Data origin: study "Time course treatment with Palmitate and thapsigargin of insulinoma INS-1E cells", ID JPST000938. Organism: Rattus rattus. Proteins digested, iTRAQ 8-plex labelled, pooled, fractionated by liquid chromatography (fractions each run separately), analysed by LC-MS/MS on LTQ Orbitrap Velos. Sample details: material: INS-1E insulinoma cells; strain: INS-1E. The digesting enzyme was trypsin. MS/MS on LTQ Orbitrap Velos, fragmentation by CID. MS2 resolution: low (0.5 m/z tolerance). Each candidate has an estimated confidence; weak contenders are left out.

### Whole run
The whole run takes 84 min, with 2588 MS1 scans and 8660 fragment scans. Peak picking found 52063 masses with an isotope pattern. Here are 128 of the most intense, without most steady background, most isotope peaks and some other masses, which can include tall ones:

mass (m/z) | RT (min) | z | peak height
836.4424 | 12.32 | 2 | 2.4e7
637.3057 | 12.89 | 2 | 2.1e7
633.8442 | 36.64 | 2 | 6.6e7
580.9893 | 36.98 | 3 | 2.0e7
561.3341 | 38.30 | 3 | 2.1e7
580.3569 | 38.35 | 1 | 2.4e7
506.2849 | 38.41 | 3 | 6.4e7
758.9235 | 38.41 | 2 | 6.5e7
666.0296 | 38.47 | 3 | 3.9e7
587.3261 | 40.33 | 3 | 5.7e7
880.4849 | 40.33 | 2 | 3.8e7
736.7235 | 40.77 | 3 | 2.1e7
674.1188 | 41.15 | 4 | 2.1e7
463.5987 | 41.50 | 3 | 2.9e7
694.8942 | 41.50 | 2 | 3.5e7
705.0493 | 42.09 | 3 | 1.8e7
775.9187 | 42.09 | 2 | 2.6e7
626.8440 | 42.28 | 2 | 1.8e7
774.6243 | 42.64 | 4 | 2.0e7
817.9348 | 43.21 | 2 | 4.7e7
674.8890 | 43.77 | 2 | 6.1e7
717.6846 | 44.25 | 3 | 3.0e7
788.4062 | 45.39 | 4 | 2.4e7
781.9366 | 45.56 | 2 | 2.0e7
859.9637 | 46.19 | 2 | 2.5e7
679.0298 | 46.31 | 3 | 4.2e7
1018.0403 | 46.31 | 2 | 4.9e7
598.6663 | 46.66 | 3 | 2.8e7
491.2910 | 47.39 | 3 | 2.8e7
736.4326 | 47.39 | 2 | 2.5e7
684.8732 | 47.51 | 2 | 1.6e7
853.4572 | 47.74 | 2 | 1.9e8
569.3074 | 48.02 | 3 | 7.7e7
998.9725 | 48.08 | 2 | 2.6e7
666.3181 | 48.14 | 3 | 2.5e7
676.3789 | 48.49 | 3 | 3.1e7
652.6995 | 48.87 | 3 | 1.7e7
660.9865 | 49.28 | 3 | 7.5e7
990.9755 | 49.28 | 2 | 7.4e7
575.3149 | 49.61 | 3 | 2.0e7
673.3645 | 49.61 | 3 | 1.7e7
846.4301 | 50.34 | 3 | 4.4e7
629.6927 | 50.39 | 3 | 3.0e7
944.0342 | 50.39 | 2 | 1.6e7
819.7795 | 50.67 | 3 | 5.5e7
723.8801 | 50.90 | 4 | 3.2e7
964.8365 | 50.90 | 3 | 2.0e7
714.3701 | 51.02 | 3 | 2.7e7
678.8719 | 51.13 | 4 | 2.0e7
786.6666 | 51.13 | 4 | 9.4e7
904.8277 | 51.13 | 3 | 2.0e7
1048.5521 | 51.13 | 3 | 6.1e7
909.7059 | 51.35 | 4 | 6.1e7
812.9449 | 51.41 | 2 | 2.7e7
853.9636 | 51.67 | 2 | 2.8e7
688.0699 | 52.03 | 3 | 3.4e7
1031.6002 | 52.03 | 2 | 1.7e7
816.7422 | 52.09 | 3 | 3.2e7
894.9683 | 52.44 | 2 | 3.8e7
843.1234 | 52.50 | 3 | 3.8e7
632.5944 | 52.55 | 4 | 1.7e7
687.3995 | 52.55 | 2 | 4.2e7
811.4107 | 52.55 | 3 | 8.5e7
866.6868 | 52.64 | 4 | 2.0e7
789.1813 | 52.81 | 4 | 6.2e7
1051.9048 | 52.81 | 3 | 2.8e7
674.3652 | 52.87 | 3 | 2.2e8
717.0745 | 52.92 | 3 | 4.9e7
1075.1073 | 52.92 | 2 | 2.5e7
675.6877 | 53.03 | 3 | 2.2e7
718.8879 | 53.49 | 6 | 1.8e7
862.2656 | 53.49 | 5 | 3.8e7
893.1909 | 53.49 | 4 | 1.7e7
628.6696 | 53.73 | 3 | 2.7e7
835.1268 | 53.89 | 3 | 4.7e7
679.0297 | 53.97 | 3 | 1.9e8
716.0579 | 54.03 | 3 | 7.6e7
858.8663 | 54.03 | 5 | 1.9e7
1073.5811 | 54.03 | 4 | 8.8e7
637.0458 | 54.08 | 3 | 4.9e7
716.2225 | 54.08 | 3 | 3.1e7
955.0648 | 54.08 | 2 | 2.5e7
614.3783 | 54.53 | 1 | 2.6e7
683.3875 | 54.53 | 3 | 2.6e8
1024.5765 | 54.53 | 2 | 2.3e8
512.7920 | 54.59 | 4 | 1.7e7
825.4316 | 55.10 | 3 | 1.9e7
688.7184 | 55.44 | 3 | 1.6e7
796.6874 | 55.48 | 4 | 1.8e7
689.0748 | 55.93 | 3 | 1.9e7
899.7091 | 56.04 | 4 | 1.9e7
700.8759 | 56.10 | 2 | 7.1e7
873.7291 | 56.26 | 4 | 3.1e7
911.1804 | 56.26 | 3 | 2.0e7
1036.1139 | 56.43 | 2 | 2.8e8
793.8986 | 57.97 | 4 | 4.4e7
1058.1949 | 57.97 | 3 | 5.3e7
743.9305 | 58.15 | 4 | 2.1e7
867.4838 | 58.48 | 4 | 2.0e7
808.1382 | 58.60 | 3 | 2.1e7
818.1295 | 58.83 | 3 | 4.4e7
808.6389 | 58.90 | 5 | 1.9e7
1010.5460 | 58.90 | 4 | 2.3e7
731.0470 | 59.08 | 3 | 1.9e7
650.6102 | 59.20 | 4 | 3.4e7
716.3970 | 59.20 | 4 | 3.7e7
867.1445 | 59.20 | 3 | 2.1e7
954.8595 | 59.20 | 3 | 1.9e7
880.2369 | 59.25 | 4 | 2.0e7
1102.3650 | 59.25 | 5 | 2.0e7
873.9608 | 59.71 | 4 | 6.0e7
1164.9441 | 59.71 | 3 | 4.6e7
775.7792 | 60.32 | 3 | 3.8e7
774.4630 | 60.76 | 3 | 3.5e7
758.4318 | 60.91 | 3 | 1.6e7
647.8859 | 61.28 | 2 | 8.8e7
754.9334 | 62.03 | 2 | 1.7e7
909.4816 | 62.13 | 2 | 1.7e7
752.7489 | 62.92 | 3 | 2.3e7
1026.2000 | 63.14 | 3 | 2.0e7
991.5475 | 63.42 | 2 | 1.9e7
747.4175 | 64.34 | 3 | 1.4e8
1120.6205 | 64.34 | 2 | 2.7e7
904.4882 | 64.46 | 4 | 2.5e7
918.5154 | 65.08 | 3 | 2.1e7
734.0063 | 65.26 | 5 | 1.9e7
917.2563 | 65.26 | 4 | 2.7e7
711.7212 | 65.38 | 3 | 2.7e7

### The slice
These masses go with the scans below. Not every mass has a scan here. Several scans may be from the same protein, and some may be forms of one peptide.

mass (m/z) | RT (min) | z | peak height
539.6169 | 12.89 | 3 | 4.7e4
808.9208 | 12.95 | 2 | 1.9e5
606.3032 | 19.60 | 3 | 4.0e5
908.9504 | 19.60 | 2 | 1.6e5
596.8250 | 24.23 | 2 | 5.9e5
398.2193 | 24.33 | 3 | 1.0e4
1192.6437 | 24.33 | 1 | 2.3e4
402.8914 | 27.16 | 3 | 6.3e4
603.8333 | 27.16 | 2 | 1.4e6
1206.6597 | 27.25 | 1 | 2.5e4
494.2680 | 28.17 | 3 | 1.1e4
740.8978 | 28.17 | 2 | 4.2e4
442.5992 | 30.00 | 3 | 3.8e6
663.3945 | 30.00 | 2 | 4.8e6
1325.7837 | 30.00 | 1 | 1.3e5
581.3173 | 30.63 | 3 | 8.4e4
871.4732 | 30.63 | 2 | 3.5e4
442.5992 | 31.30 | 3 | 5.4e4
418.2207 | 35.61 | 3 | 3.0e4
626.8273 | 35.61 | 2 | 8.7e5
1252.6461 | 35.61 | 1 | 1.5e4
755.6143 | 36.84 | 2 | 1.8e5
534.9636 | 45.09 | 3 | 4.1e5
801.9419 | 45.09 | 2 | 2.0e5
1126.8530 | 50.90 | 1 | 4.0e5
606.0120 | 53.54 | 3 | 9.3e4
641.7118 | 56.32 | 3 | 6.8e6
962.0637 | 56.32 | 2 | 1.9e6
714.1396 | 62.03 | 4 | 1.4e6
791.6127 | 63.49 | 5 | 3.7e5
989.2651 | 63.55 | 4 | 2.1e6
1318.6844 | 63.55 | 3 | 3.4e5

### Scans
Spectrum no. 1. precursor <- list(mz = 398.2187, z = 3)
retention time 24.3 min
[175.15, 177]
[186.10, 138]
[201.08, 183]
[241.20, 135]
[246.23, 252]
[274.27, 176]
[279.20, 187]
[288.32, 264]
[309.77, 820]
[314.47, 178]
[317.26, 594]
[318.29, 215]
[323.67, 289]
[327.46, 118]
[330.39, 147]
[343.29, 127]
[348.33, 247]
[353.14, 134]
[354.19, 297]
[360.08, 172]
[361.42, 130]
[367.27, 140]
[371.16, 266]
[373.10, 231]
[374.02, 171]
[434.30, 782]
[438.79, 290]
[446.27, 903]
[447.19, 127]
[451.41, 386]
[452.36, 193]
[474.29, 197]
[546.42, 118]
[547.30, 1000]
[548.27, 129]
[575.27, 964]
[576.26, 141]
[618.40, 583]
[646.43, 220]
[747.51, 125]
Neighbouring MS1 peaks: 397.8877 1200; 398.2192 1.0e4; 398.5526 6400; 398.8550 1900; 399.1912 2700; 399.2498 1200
Annotated peaks: 175.15 = y1+, 246.23 = y2+, 317.26 = y3+, 446.27 = y4+, 575.27 = y5+, 288.32 = y5++, 646.43 = y6+, 323.67 = y6++, 434.30 = b1+, 547.30 = b2+, 618.40 = b3+, 309.77 = b3++, 747.51 = b4+, 438.79 = b5++, 474.29 = b6++, 447.19 = y4+ isotope, 548.27 = b2+ isotope, 576.26 = y5+ isotope
Putative peptide: (+304.21)-ELAEEAAR
P(correct): 0.99
Source protein: Plectin (Plec, P30427, Rattus norvegicus)

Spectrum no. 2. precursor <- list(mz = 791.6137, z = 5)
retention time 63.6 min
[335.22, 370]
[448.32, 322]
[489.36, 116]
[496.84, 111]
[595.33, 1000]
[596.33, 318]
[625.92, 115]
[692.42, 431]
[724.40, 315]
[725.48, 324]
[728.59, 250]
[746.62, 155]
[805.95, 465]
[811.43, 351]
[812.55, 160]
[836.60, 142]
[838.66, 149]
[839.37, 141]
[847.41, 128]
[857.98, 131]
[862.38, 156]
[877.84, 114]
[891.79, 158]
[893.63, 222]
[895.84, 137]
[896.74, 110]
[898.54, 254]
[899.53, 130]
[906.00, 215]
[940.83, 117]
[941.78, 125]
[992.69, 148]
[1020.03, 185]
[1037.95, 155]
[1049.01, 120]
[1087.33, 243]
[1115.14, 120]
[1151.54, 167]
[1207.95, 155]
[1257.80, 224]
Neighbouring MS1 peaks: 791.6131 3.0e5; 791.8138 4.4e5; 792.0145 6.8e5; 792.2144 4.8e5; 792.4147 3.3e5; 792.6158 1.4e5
Annotated peaks: 335.22 = y2+, 448.32 = y3+, 595.33 = y4+, 724.40 = y5+, 811.43 = y6+, 898.54 = y7+, 891.79 = y15++, 940.83 = y16++, 489.36 = b2+, 746.62 = b5+, 893.63 = b6+, 992.69 = b7+, 496.84 = b7++, 625.92 = b9++, 1037.95 = b13++, 1087.33 = b14++, 1151.54 = b15++, 1207.95 = b16++, 728.59 = b5-H2O+, 596.33 = y4+ isotope, 812.55 = y6+ isotope, 899.53 = y7+ isotope
Putative peptide: (+304.21)-LALGSFVEEYNNK(+304.21)VQLVGLDEESSEFIC(+57.02)R
P(correct): 0.99
Source protein: DDB1- and CUL4-associated factor 7 (Dcaf7, A6HJZ8, Rattus norvegicus)

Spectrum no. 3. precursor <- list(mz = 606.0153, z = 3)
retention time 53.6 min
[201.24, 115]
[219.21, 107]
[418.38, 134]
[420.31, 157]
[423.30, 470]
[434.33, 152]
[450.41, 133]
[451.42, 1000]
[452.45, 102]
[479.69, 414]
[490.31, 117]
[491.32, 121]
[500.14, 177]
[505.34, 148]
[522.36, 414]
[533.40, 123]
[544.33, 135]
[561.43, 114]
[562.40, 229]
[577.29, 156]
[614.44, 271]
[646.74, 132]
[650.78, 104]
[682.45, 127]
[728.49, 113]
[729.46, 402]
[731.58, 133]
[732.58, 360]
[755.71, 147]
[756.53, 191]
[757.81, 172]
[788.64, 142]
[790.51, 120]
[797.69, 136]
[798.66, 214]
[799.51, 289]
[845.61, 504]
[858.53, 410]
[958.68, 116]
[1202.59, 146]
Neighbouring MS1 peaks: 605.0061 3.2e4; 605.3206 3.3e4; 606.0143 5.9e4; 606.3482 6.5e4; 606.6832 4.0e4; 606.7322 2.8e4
Annotated peaks: 451.42 = y1+, 614.44 = y2+, 729.46 = y3+, 858.53 = y4+, 434.33 = b1+, 505.34 = b2+, 732.58 = b4+, 845.61 = b5+, 423.30 = b5++, 958.68 = b6+, 479.69 = b6++, 544.33 = b7++, 1202.59 = b8+, 452.45 = y1+ isotope
Putative peptide: (+304.21)-EAVQLLEDYK(+304.21)
P(correct): 0.99
Source protein: Sideroflexin-5 (Sfxn5, Q8CFD0, Rattus norvegicus)

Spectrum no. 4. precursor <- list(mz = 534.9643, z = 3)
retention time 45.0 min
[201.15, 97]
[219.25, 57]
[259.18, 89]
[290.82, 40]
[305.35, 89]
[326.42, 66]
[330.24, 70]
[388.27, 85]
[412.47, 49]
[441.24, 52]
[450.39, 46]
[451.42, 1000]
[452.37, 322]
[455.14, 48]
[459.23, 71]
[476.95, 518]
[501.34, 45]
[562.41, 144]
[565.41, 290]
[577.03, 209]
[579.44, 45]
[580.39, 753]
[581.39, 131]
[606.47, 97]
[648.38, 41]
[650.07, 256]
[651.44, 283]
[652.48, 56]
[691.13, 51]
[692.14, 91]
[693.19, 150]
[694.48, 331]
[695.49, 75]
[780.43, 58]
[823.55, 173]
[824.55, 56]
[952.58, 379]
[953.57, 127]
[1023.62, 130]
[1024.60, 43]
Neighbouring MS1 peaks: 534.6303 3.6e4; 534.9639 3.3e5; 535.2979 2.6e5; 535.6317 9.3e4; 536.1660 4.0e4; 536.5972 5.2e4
Annotated peaks: 451.42 = y1+, 580.39 = y2+, 290.82 = y2++, 651.44 = y3+, 326.42 = y3++, 780.43 = y4+, 565.41 = b2+, 694.48 = b3+, 823.55 = b4+, 412.47 = b4++, 952.58 = b5+, 476.95 = b5++, 1023.62 = b6+, 577.03 = b7++, 562.41 = y2-H2O+, 581.39 = y2+ isotope, 652.48 = y3+ isotope, 695.49 = b3+ isotope, 824.55 = b4+ isotope, 953.57 = b5+ isotope, 1024.60 = b6+ isotope
Putative peptide: (+304.21)-FLEEEAEK(+304.21)
P(correct): 0.99
Source protein: Plectin (Plec, P30427, Rattus norvegicus)

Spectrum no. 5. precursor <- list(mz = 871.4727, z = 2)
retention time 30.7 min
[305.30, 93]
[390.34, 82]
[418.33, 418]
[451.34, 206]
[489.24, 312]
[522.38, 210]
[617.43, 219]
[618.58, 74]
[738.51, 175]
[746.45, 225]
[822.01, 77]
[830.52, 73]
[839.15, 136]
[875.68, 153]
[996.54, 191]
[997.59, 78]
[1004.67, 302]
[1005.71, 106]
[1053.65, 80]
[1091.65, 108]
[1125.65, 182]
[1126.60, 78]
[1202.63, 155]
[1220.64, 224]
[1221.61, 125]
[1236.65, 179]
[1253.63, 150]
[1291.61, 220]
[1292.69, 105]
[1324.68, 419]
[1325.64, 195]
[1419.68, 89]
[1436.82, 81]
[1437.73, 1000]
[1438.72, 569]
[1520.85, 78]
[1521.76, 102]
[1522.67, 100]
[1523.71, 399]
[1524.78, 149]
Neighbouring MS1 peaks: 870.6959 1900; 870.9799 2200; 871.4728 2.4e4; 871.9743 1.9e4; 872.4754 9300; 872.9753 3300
Annotated peaks: 451.34 = y1+, 522.38 = y2+, 738.51 = y4+, 996.54 = y6+, 1125.65 = y7+, 1253.63 = y8+, 1324.68 = y9+, 418.33 = b1+, 489.24 = b2+, 617.43 = b3+, 746.45 = b4+, 1004.67 = b6+, 1091.65 = b7+, 1220.64 = b8+, 1291.61 = b9+, 1236.65 = y8-NH3+, 1202.63 = b8-H2O+, 390.34 = a1+, 618.58 = b3+ isotope, 997.59 = y6+ isotope, 1005.71 = b6+ isotope, 1126.60 = y7+ isotope, 1221.61 = b8+ isotope, 1292.69 = b9+ isotope, 1325.64 = y9+ isotope
Putative peptide: (+304.21)-LAQEEESEAK(+304.21)
P(correct): 0.99
Source protein: Pescadillo homolog (Pes1, Q3B8N8, Rattus norvegicus)

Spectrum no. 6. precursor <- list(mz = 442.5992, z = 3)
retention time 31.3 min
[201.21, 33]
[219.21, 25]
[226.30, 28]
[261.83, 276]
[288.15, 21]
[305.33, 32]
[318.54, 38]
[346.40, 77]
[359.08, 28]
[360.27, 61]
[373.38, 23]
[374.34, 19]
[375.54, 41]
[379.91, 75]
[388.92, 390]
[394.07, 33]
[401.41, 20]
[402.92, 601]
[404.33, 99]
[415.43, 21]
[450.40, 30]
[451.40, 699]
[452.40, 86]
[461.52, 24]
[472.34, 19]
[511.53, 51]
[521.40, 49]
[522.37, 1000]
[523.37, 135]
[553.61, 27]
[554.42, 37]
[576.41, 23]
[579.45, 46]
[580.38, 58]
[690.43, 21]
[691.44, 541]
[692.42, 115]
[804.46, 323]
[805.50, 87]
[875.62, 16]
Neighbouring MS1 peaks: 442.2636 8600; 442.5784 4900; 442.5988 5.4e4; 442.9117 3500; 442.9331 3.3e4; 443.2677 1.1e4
Annotated peaks: 451.40 = y1+, 226.30 = y1++, 522.37 = y2+, 261.83 = y2++, 404.33 = b1+, 576.41 = b3+, 691.44 = b4+, 346.40 = b4++, 804.46 = b5+, 402.92 = b5++, 875.62 = b6+, 452.40 = y1+ isotope, 523.37 = y2+ isotope, 692.42 = b4+ isotope, 805.50 = b5+ isotope
Putative peptide: (+304.21)-VGDDIAK(+304.21)
P(correct): 0.99
Source protein: Large ribosomal subunit protein uL11 (Rpl12, P23358, Rattus norvegicus)

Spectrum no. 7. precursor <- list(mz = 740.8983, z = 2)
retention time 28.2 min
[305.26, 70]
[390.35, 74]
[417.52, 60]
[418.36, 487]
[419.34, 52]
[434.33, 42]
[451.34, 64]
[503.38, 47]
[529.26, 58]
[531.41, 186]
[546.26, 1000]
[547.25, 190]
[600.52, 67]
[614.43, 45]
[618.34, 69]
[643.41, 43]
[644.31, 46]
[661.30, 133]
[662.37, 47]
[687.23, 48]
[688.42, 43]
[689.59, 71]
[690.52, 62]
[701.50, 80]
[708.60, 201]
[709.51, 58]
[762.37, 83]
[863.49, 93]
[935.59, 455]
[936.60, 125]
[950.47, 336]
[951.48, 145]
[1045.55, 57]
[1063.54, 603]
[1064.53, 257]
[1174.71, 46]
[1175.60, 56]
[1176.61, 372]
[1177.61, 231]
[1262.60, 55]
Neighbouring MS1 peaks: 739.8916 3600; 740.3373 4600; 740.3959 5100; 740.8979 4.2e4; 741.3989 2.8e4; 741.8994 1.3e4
Annotated peaks: 546.26 = y5+, 661.30 = y6+, 762.37 = y7+, 863.49 = y8+, 950.47 = y9+, 1063.54 = y10+, 418.36 = b1+, 531.41 = b2+, 618.34 = b3+, 935.59 = b6+, 529.26 = y5-NH3+, 643.41 = y6-H2O+, 644.31 = y6-NH3+, 1045.55 = y10-H2O+, 600.52 = b3-H2O+, 701.50 = b4-H2O+, 390.35 = a1+, 503.38 = a2+, 419.34 = b1+ isotope, 547.25 = y5+ isotope, 662.37 = y6+ isotope, 936.60 = b6+ isotope, 951.48 = y9+ isotope, 1064.53 = y10+ isotope
Putative peptide: (+304.21)-IISTTN(+0.98)GGQER
P(correct): 0.99
Source protein: Amine oxidase [flavin-containing] B (Maob, P19643, Rattus norvegicus)

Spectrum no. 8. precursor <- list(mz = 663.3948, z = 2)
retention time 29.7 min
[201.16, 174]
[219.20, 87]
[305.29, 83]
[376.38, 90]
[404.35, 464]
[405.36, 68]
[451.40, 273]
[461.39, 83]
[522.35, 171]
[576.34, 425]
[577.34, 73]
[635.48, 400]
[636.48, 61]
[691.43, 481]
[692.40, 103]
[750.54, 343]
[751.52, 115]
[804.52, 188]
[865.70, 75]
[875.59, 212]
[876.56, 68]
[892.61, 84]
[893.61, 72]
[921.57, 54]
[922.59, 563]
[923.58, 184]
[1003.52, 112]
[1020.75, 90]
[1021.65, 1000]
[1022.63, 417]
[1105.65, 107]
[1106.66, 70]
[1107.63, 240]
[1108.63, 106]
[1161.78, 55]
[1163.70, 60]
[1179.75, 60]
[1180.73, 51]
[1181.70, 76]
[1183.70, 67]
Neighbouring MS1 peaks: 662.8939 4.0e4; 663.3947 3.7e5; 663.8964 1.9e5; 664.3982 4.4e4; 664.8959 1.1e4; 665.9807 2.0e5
The same neutral mass as scan 6, at another charge, but 2 min earlier. Shared peaks include scan 6's b1+, b3+, b4+, b5+, b6+, y1+ and y2+.
Annotated peaks: 451.40 = y1+, 522.35 = y2+, 635.48 = y3+, 750.54 = y4+, 865.70 = y5+, 922.59 = y6+, 404.35 = b1+, 461.39 = b2+, 576.34 = b3+, 691.43 = b4+, 804.52 = b5+, 875.59 = b6+, 376.38 = a1+, 405.36 = b1+ isotope, 577.34 = b3+ isotope, 636.48 = y3+ isotope, 692.40 = b4+ isotope, 751.52 = y4+ isotope, 876.56 = b6+ isotope, 923.58 = y6+ isotope
Putative peptide: (+304.21)-VGDDIAK(+304.21)
P(correct): 0.99
Source protein: Large ribosomal subunit protein uL11 (Rpl12, P23358, Rattus norvegicus)

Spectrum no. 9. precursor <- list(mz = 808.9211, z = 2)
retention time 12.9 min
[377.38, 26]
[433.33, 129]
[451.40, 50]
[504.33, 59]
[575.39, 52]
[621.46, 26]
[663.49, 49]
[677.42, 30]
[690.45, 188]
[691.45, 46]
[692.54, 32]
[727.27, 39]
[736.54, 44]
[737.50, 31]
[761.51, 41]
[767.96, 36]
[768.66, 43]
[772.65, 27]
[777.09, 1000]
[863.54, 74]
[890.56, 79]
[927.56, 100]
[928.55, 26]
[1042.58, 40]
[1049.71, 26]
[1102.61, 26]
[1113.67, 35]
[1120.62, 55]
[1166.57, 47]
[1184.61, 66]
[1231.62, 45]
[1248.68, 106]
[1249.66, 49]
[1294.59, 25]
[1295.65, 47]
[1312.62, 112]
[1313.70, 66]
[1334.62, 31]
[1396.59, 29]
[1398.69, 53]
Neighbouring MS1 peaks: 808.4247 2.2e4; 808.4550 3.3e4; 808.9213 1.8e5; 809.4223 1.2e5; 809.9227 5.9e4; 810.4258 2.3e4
Annotated peaks: 451.40 = y1+, 927.56 = y5+, 1042.58 = y6+, 1113.67 = y7+, 1184.61 = y8+, 433.33 = b1+, 504.33 = b2+, 575.39 = b3+, 690.45 = b4+, 761.51 = b5+, 890.56 = b6+, 1166.57 = b8+, 691.45 = b4+ isotope, 928.55 = y5+ isotope
Putative peptide: (+304.21)-QAADAEM(+15.99)EK(+304.21)
P(correct): 0.99
Source protein: Plectin (Plec, P30427, Rattus norvegicus)

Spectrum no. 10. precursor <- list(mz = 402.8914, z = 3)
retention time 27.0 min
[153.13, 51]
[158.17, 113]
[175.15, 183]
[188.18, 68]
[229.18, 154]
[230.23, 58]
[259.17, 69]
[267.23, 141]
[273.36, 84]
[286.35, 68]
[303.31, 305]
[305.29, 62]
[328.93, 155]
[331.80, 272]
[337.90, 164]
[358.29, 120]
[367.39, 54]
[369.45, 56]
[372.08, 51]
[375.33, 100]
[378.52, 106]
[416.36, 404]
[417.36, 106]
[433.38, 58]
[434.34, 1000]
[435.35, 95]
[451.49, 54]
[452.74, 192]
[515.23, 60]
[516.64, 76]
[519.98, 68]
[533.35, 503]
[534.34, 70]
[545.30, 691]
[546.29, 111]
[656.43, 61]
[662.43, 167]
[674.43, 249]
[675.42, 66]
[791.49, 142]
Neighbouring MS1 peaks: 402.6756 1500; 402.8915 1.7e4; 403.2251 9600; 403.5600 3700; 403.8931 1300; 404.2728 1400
Annotated peaks: 175.15 = y1+, 303.31 = y2+, 416.36 = y3+, 545.30 = y4+, 273.36 = y4++, 674.43 = y5+, 337.90 = y5++, 434.34 = b1+, 533.35 = b2+, 267.23 = b2++, 662.43 = b3+, 331.80 = b3++, 791.49 = b4+, 452.74 = b5++, 158.17 = y1-NH3+, 656.43 = y5-H2O+, 328.93 = y5-H2O++, 378.52 = y6-H2O++, 417.36 = y3+ isotope, 435.35 = b1+ isotope, 534.34 = b2+ isotope, 546.29 = y4+ isotope, 675.42 = y5+ isotope
Putative peptide: (+304.21)-EVEELQR
P(correct): 0.99
Source protein: Regulator of microtubule dynamics protein 3 (Rmdn3, Q66H15, Rattus norvegicus)

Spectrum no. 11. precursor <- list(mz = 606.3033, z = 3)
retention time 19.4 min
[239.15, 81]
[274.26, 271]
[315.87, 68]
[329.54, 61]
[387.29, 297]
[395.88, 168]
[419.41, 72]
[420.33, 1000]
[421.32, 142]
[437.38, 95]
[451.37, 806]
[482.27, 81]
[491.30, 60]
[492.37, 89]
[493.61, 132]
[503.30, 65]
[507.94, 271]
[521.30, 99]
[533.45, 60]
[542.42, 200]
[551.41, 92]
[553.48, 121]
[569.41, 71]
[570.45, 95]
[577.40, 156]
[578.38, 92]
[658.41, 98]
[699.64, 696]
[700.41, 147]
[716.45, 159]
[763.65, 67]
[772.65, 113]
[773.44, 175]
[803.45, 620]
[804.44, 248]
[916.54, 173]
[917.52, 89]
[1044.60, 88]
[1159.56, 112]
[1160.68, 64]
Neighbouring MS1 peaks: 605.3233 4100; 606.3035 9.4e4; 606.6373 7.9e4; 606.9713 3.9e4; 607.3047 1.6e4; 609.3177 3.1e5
Annotated peaks: 274.26 = y2+, 716.45 = y6+, 803.45 = y7+, 916.54 = y8+, 1044.60 = y9+, 1159.56 = y10+, 699.64 = y12++, 420.33 = b1+, 521.30 = b2+, 658.41 = b3+, 773.44 = b4+, 387.29 = b4++, 451.37 = b5++, 507.94 = b6++, 551.41 = b7++, 772.65 = b11++, 569.41 = y5-H2O+, 503.30 = b2-H2O+, 542.42 = b7-H2O++, 763.65 = b11-H2O++, 421.32 = b1+ isotope, 804.44 = y7+ isotope, 917.52 = y8+ isotope, 1160.68 = y10+ isotope
Putative peptide: (+304.21)-DTHDQLSEPSEVR
P(correct): 0.99
Source protein: Plectin (Plec, P30427, Rattus norvegicus)

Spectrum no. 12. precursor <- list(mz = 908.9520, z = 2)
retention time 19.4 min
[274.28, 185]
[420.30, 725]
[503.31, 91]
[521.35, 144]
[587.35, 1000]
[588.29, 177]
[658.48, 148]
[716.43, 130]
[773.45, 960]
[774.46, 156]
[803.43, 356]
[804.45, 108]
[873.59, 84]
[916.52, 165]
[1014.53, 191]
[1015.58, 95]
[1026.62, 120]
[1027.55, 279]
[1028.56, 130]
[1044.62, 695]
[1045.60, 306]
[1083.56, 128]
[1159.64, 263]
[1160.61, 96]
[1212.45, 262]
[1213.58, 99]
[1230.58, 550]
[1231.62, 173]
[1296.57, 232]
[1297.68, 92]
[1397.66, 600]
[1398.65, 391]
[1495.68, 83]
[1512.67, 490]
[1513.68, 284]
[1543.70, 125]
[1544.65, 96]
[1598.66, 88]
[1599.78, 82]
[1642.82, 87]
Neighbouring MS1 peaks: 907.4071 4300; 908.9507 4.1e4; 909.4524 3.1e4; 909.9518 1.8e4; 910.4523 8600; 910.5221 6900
The same neutral mass as scan 11, at another charge and at about the same time. Shared peaks include scan 11's b3+, b4+, y2+, y6+, y7+, y8+, y9+ and y10+.
Annotated peaks: 274.28 = y2+, 587.35 = y5+, 716.43 = y6+, 803.43 = y7+, 916.52 = y8+, 1044.62 = y9+, 1159.64 = y10+, 1296.57 = y11+, 1397.66 = y12+, 420.30 = b1+, 521.35 = b2+, 658.48 = b3+, 773.45 = b4+, 1014.53 = b6+, 1230.58 = b8+, 1543.70 = b11+, 1642.82 = b12+, 1026.62 = y9-H2O+, 1027.55 = y9-NH3+, 503.31 = b2-H2O+, 1083.56 = b7-H2O+, 873.59 = a5+, 588.29 = y5+ isotope, 774.46 = b4+ isotope, 804.45 = y7+ isotope, 1015.58 = b6+ isotope, 1028.56 = y9-NH3+ isotope, 1045.60 = y9+ isotope, 1160.61 = y10+ isotope, 1231.62 = b8+ isotope, 1297.68 = y11+ isotope, 1398.65 = y12+ isotope, 1544.65 = b11+ isotope
Putative peptide: (+304.21)-DTHDQLSEPSEVR
P(correct): 0.99
Source protein: Plectin (Plec, P30427, Rattus norvegicus)

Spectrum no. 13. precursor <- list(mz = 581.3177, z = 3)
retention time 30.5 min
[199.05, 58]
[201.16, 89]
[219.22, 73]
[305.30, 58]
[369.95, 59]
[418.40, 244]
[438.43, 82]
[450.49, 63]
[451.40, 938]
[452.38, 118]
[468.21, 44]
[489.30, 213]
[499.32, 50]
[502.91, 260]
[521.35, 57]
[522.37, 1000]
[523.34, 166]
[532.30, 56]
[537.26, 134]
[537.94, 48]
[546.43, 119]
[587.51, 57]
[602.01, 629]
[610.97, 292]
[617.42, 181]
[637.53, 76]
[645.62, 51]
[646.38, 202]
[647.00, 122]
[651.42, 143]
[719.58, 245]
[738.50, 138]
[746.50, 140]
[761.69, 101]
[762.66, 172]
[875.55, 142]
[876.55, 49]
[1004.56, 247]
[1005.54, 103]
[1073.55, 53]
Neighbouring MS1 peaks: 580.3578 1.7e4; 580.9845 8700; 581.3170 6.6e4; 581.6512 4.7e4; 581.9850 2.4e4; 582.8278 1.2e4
Same neutral mass as scan 5, in a different charge state and at about the same time. The peaks in common include scan 5's b1+, b2+, b3+, b4+, b6+, y1+, y2+ and y4+.
Annotated peaks: 451.40 = y1+, 522.37 = y2+, 651.42 = y3+, 738.50 = y4+, 369.95 = y4++, 418.40 = b1+, 489.30 = b2+, 617.42 = b3+, 746.50 = b4+, 875.55 = b5+, 438.43 = b5++, 1004.56 = b6+, 502.91 = b6++, 546.43 = b7++, 610.97 = b8++, 646.38 = b9++, 1073.55 = b7-H2O+, 537.26 = b7-H2O++, 602.01 = b8-H2O++, 637.53 = b9-H2O++, 452.38 = y1+ isotope, 523.34 = y2+ isotope, 876.55 = b5+ isotope, 1005.54 = b6+ isotope
Putative peptide: (+304.21)-LAQEEESEAK(+304.21)
P(correct): 0.99
Source protein: Pescadillo homolog (Pes1, Q3B8N8, Rattus norvegicus)

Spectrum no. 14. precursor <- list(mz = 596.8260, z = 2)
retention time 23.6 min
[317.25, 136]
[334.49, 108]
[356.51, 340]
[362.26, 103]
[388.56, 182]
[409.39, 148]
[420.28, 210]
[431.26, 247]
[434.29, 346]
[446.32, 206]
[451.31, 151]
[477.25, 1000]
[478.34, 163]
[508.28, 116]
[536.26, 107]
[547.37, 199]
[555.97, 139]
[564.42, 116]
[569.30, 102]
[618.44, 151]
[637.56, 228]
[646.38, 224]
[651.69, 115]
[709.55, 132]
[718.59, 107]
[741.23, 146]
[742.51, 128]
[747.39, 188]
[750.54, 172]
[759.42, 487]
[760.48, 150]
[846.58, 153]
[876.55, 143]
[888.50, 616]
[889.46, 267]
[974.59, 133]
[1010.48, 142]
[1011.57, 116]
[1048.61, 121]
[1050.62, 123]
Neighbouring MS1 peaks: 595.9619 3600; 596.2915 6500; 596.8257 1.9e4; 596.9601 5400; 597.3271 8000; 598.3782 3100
The same neutral mass as scan 1, in a different charge state. Shared peaks include that scan's b1+, b2+, b3+, b4+, y3+, y4+ and y6+.
Annotated peaks: 317.25 = y3+, 446.32 = y4+, 646.38 = y6+, 759.42 = y7+, 434.29 = b1+, 547.37 = b2+, 618.44 = b3+, 747.39 = b4+, 876.55 = b5+, 760.48 = y7+ isotope
Putative peptide: (+304.21)-ELAEEAAR
P(correct): 0.98
Source protein: Plectin (Plec, P30427, Rattus norvegicus)

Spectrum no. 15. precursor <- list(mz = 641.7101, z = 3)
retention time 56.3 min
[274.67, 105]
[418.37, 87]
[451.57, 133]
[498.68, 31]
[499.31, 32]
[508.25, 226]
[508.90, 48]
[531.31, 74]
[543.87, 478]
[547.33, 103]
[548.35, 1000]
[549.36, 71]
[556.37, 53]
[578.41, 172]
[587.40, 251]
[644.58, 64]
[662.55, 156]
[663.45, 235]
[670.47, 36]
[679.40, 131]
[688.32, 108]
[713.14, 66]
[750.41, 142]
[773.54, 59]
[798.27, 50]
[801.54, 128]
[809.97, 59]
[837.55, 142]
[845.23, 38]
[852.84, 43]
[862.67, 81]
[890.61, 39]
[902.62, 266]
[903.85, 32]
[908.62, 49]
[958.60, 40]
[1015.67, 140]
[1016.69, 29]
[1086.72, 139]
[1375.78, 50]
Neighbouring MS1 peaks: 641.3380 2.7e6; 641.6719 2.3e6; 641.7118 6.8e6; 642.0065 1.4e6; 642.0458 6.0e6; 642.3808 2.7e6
Annotated peaks: 548.35 = y2+, 274.67 = y2++, 663.45 = y3+, 750.41 = y4+, 837.55 = y5+, 908.62 = y6+, 418.37 = b1+, 644.58 = b3+, 773.54 = b4+, 902.62 = b5+, 1015.67 = b6+, 508.25 = b6++, 1086.72 = b7+, 543.87 = b7++, 587.40 = b8++, 1375.78 = b10+, 890.61 = y6-H2O+, 499.31 = b6-H2O++, 578.41 = b8-H2O++, 679.40 = b10-H2O++, 549.36 = y2+ isotope, 1016.69 = b6+ isotope
Putative peptide: (+304.21)-ILLEELASSDPK(+304.21)
P(correct): 0.99
Source protein: [histone H3]-dimethyl-L-lysine(36) demethylase (Kdm2a, A6HYX1, Rattus norvegicus)

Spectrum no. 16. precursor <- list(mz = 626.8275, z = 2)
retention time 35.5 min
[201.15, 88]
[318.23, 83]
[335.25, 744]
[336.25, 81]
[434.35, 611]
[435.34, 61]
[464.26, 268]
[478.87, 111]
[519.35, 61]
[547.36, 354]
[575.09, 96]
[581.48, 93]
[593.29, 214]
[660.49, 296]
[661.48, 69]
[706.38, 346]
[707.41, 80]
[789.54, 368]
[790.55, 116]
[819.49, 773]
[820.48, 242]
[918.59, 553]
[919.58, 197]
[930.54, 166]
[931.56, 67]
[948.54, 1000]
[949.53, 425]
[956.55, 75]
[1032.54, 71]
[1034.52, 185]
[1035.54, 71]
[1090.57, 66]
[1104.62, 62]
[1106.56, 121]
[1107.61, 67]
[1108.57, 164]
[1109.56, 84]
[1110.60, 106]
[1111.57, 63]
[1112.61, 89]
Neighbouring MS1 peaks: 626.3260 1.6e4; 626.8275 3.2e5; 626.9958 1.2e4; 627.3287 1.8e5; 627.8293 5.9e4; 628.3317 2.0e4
Annotated peaks: 335.25 = y2+, 464.26 = y3+, 593.29 = y4+, 706.38 = y5+, 819.49 = y6+, 434.35 = b1+, 547.36 = b2+, 660.49 = b3+, 789.54 = b4+, 918.59 = b5+, 318.23 = y2-NH3+, 519.35 = a2+, 435.34 = b1+ isotope, 661.48 = b3+ isotope, 707.41 = y5+ isotope, 790.55 = b4+ isotope, 820.48 = y6+ isotope, 919.58 = b5+ isotope
Putative peptide: (+304.21)-ELLEEC(+57.02)R
P(correct): 0.99
Source protein: Nocturnin (Noct, Q9ET55, Rattus norvegicus)

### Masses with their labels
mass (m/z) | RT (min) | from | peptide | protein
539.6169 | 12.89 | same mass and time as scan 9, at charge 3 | (+304.21)-QAADAEM(+15.99)EK(+304.21) | Plec
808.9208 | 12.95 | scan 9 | (+304.21)-QAADAEM(+15.99)EK(+304.21) | Plec
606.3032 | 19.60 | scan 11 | (+304.21)-DTHDQLSEPSEVR | Plec
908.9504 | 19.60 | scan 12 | (+304.21)-DTHDQLSEPSEVR | Plec
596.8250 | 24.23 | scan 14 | (+304.21)-ELAEEAAR | Plec
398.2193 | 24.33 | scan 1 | (+304.21)-ELAEEAAR | Plec
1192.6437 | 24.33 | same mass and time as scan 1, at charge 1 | (+304.21)-ELAEEAAR | Plec
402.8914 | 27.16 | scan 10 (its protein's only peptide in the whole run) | (+304.21)-EVEELQR | Rmdn3 (rests on one peptide)
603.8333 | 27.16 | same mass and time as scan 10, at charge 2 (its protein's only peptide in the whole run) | (+304.21)-EVEELQR | Rmdn3 (rests on one peptide)
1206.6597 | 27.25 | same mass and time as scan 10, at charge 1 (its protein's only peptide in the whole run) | (+304.21)-EVEELQR | Rmdn3 (rests on one peptide)
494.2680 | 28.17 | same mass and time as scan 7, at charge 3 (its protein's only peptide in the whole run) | (+304.21)-IISTTN(+0.98)GGQER | Maob (rests on one peptide)
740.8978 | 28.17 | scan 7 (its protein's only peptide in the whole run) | (+304.21)-IISTTN(+0.98)GGQER | Maob (rests on one peptide)
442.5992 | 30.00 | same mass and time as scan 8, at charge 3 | (+304.21)-VGDDIAK(+304.21) | Rpl12
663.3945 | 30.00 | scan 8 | (+304.21)-VGDDIAK(+304.21) | Rpl12
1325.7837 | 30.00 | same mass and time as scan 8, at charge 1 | (+304.21)-VGDDIAK(+304.21) | Rpl12
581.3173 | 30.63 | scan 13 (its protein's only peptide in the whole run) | (+304.21)-LAQEEESEAK(+304.21) | Pes1 (rests on one peptide)
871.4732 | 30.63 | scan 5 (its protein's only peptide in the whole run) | (+304.21)-LAQEEESEAK(+304.21) | Pes1 (rests on one peptide)
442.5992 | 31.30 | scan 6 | (+304.21)-VGDDIAK(+304.21) | Rpl12
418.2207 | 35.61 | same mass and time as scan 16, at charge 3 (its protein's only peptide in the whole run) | (+304.21)-ELLEEC(+57.02)R | Noct (rests on one peptide)
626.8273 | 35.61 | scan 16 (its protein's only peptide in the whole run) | (+304.21)-ELLEEC(+57.02)R | Noct (rests on one peptide)
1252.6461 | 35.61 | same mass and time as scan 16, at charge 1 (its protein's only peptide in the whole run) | (+304.21)-ELLEEC(+57.02)R | Noct (rests on one peptide)
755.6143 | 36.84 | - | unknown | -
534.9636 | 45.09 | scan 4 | (+304.21)-FLEEEAEK(+304.21) | Plec
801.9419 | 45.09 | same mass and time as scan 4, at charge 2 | (+304.21)-FLEEEAEK(+304.21) | Plec
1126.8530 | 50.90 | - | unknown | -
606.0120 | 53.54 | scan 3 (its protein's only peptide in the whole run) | (+304.21)-EAVQLLEDYK(+304.21) | Sfxn5 (rests on one peptide)
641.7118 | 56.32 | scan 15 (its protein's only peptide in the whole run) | (+304.21)-ILLEELASSDPK(+304.21) | Kdm2a (rests on one peptide)
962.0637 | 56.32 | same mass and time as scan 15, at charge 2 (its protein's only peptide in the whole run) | (+304.21)-ILLEELASSDPK(+304.21) | Kdm2a (rests on one peptide)
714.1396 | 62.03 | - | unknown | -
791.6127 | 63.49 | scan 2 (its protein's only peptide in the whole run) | (+304.21)-LALGSFVEEYNNK(+304.21)VQLVGLDEESSEFIC(+57.02)R | Dcaf7 (rests on one peptide)
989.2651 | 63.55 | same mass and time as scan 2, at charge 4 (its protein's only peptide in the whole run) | (+304.21)-LALGSFVEEYNNK(+304.21)VQLVGLDEESSEFIC(+57.02)R | Dcaf7 (rests on one peptide)
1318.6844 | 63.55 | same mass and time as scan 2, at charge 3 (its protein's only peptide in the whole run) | (+304.21)-LALGSFVEEYNNK(+304.21)VQLVGLDEESSEFIC(+57.02)R | Dcaf7 (rests on one peptide)

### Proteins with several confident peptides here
- Scans 1, 4, 9, 11, 12 and 14: 4 peptides of Plectin (Plec, P30427, Rattus norvegicus). These scans cover residues 1938-1945, 2301-2309, 2405-2412 and 3972-3984 of its 4687 residues.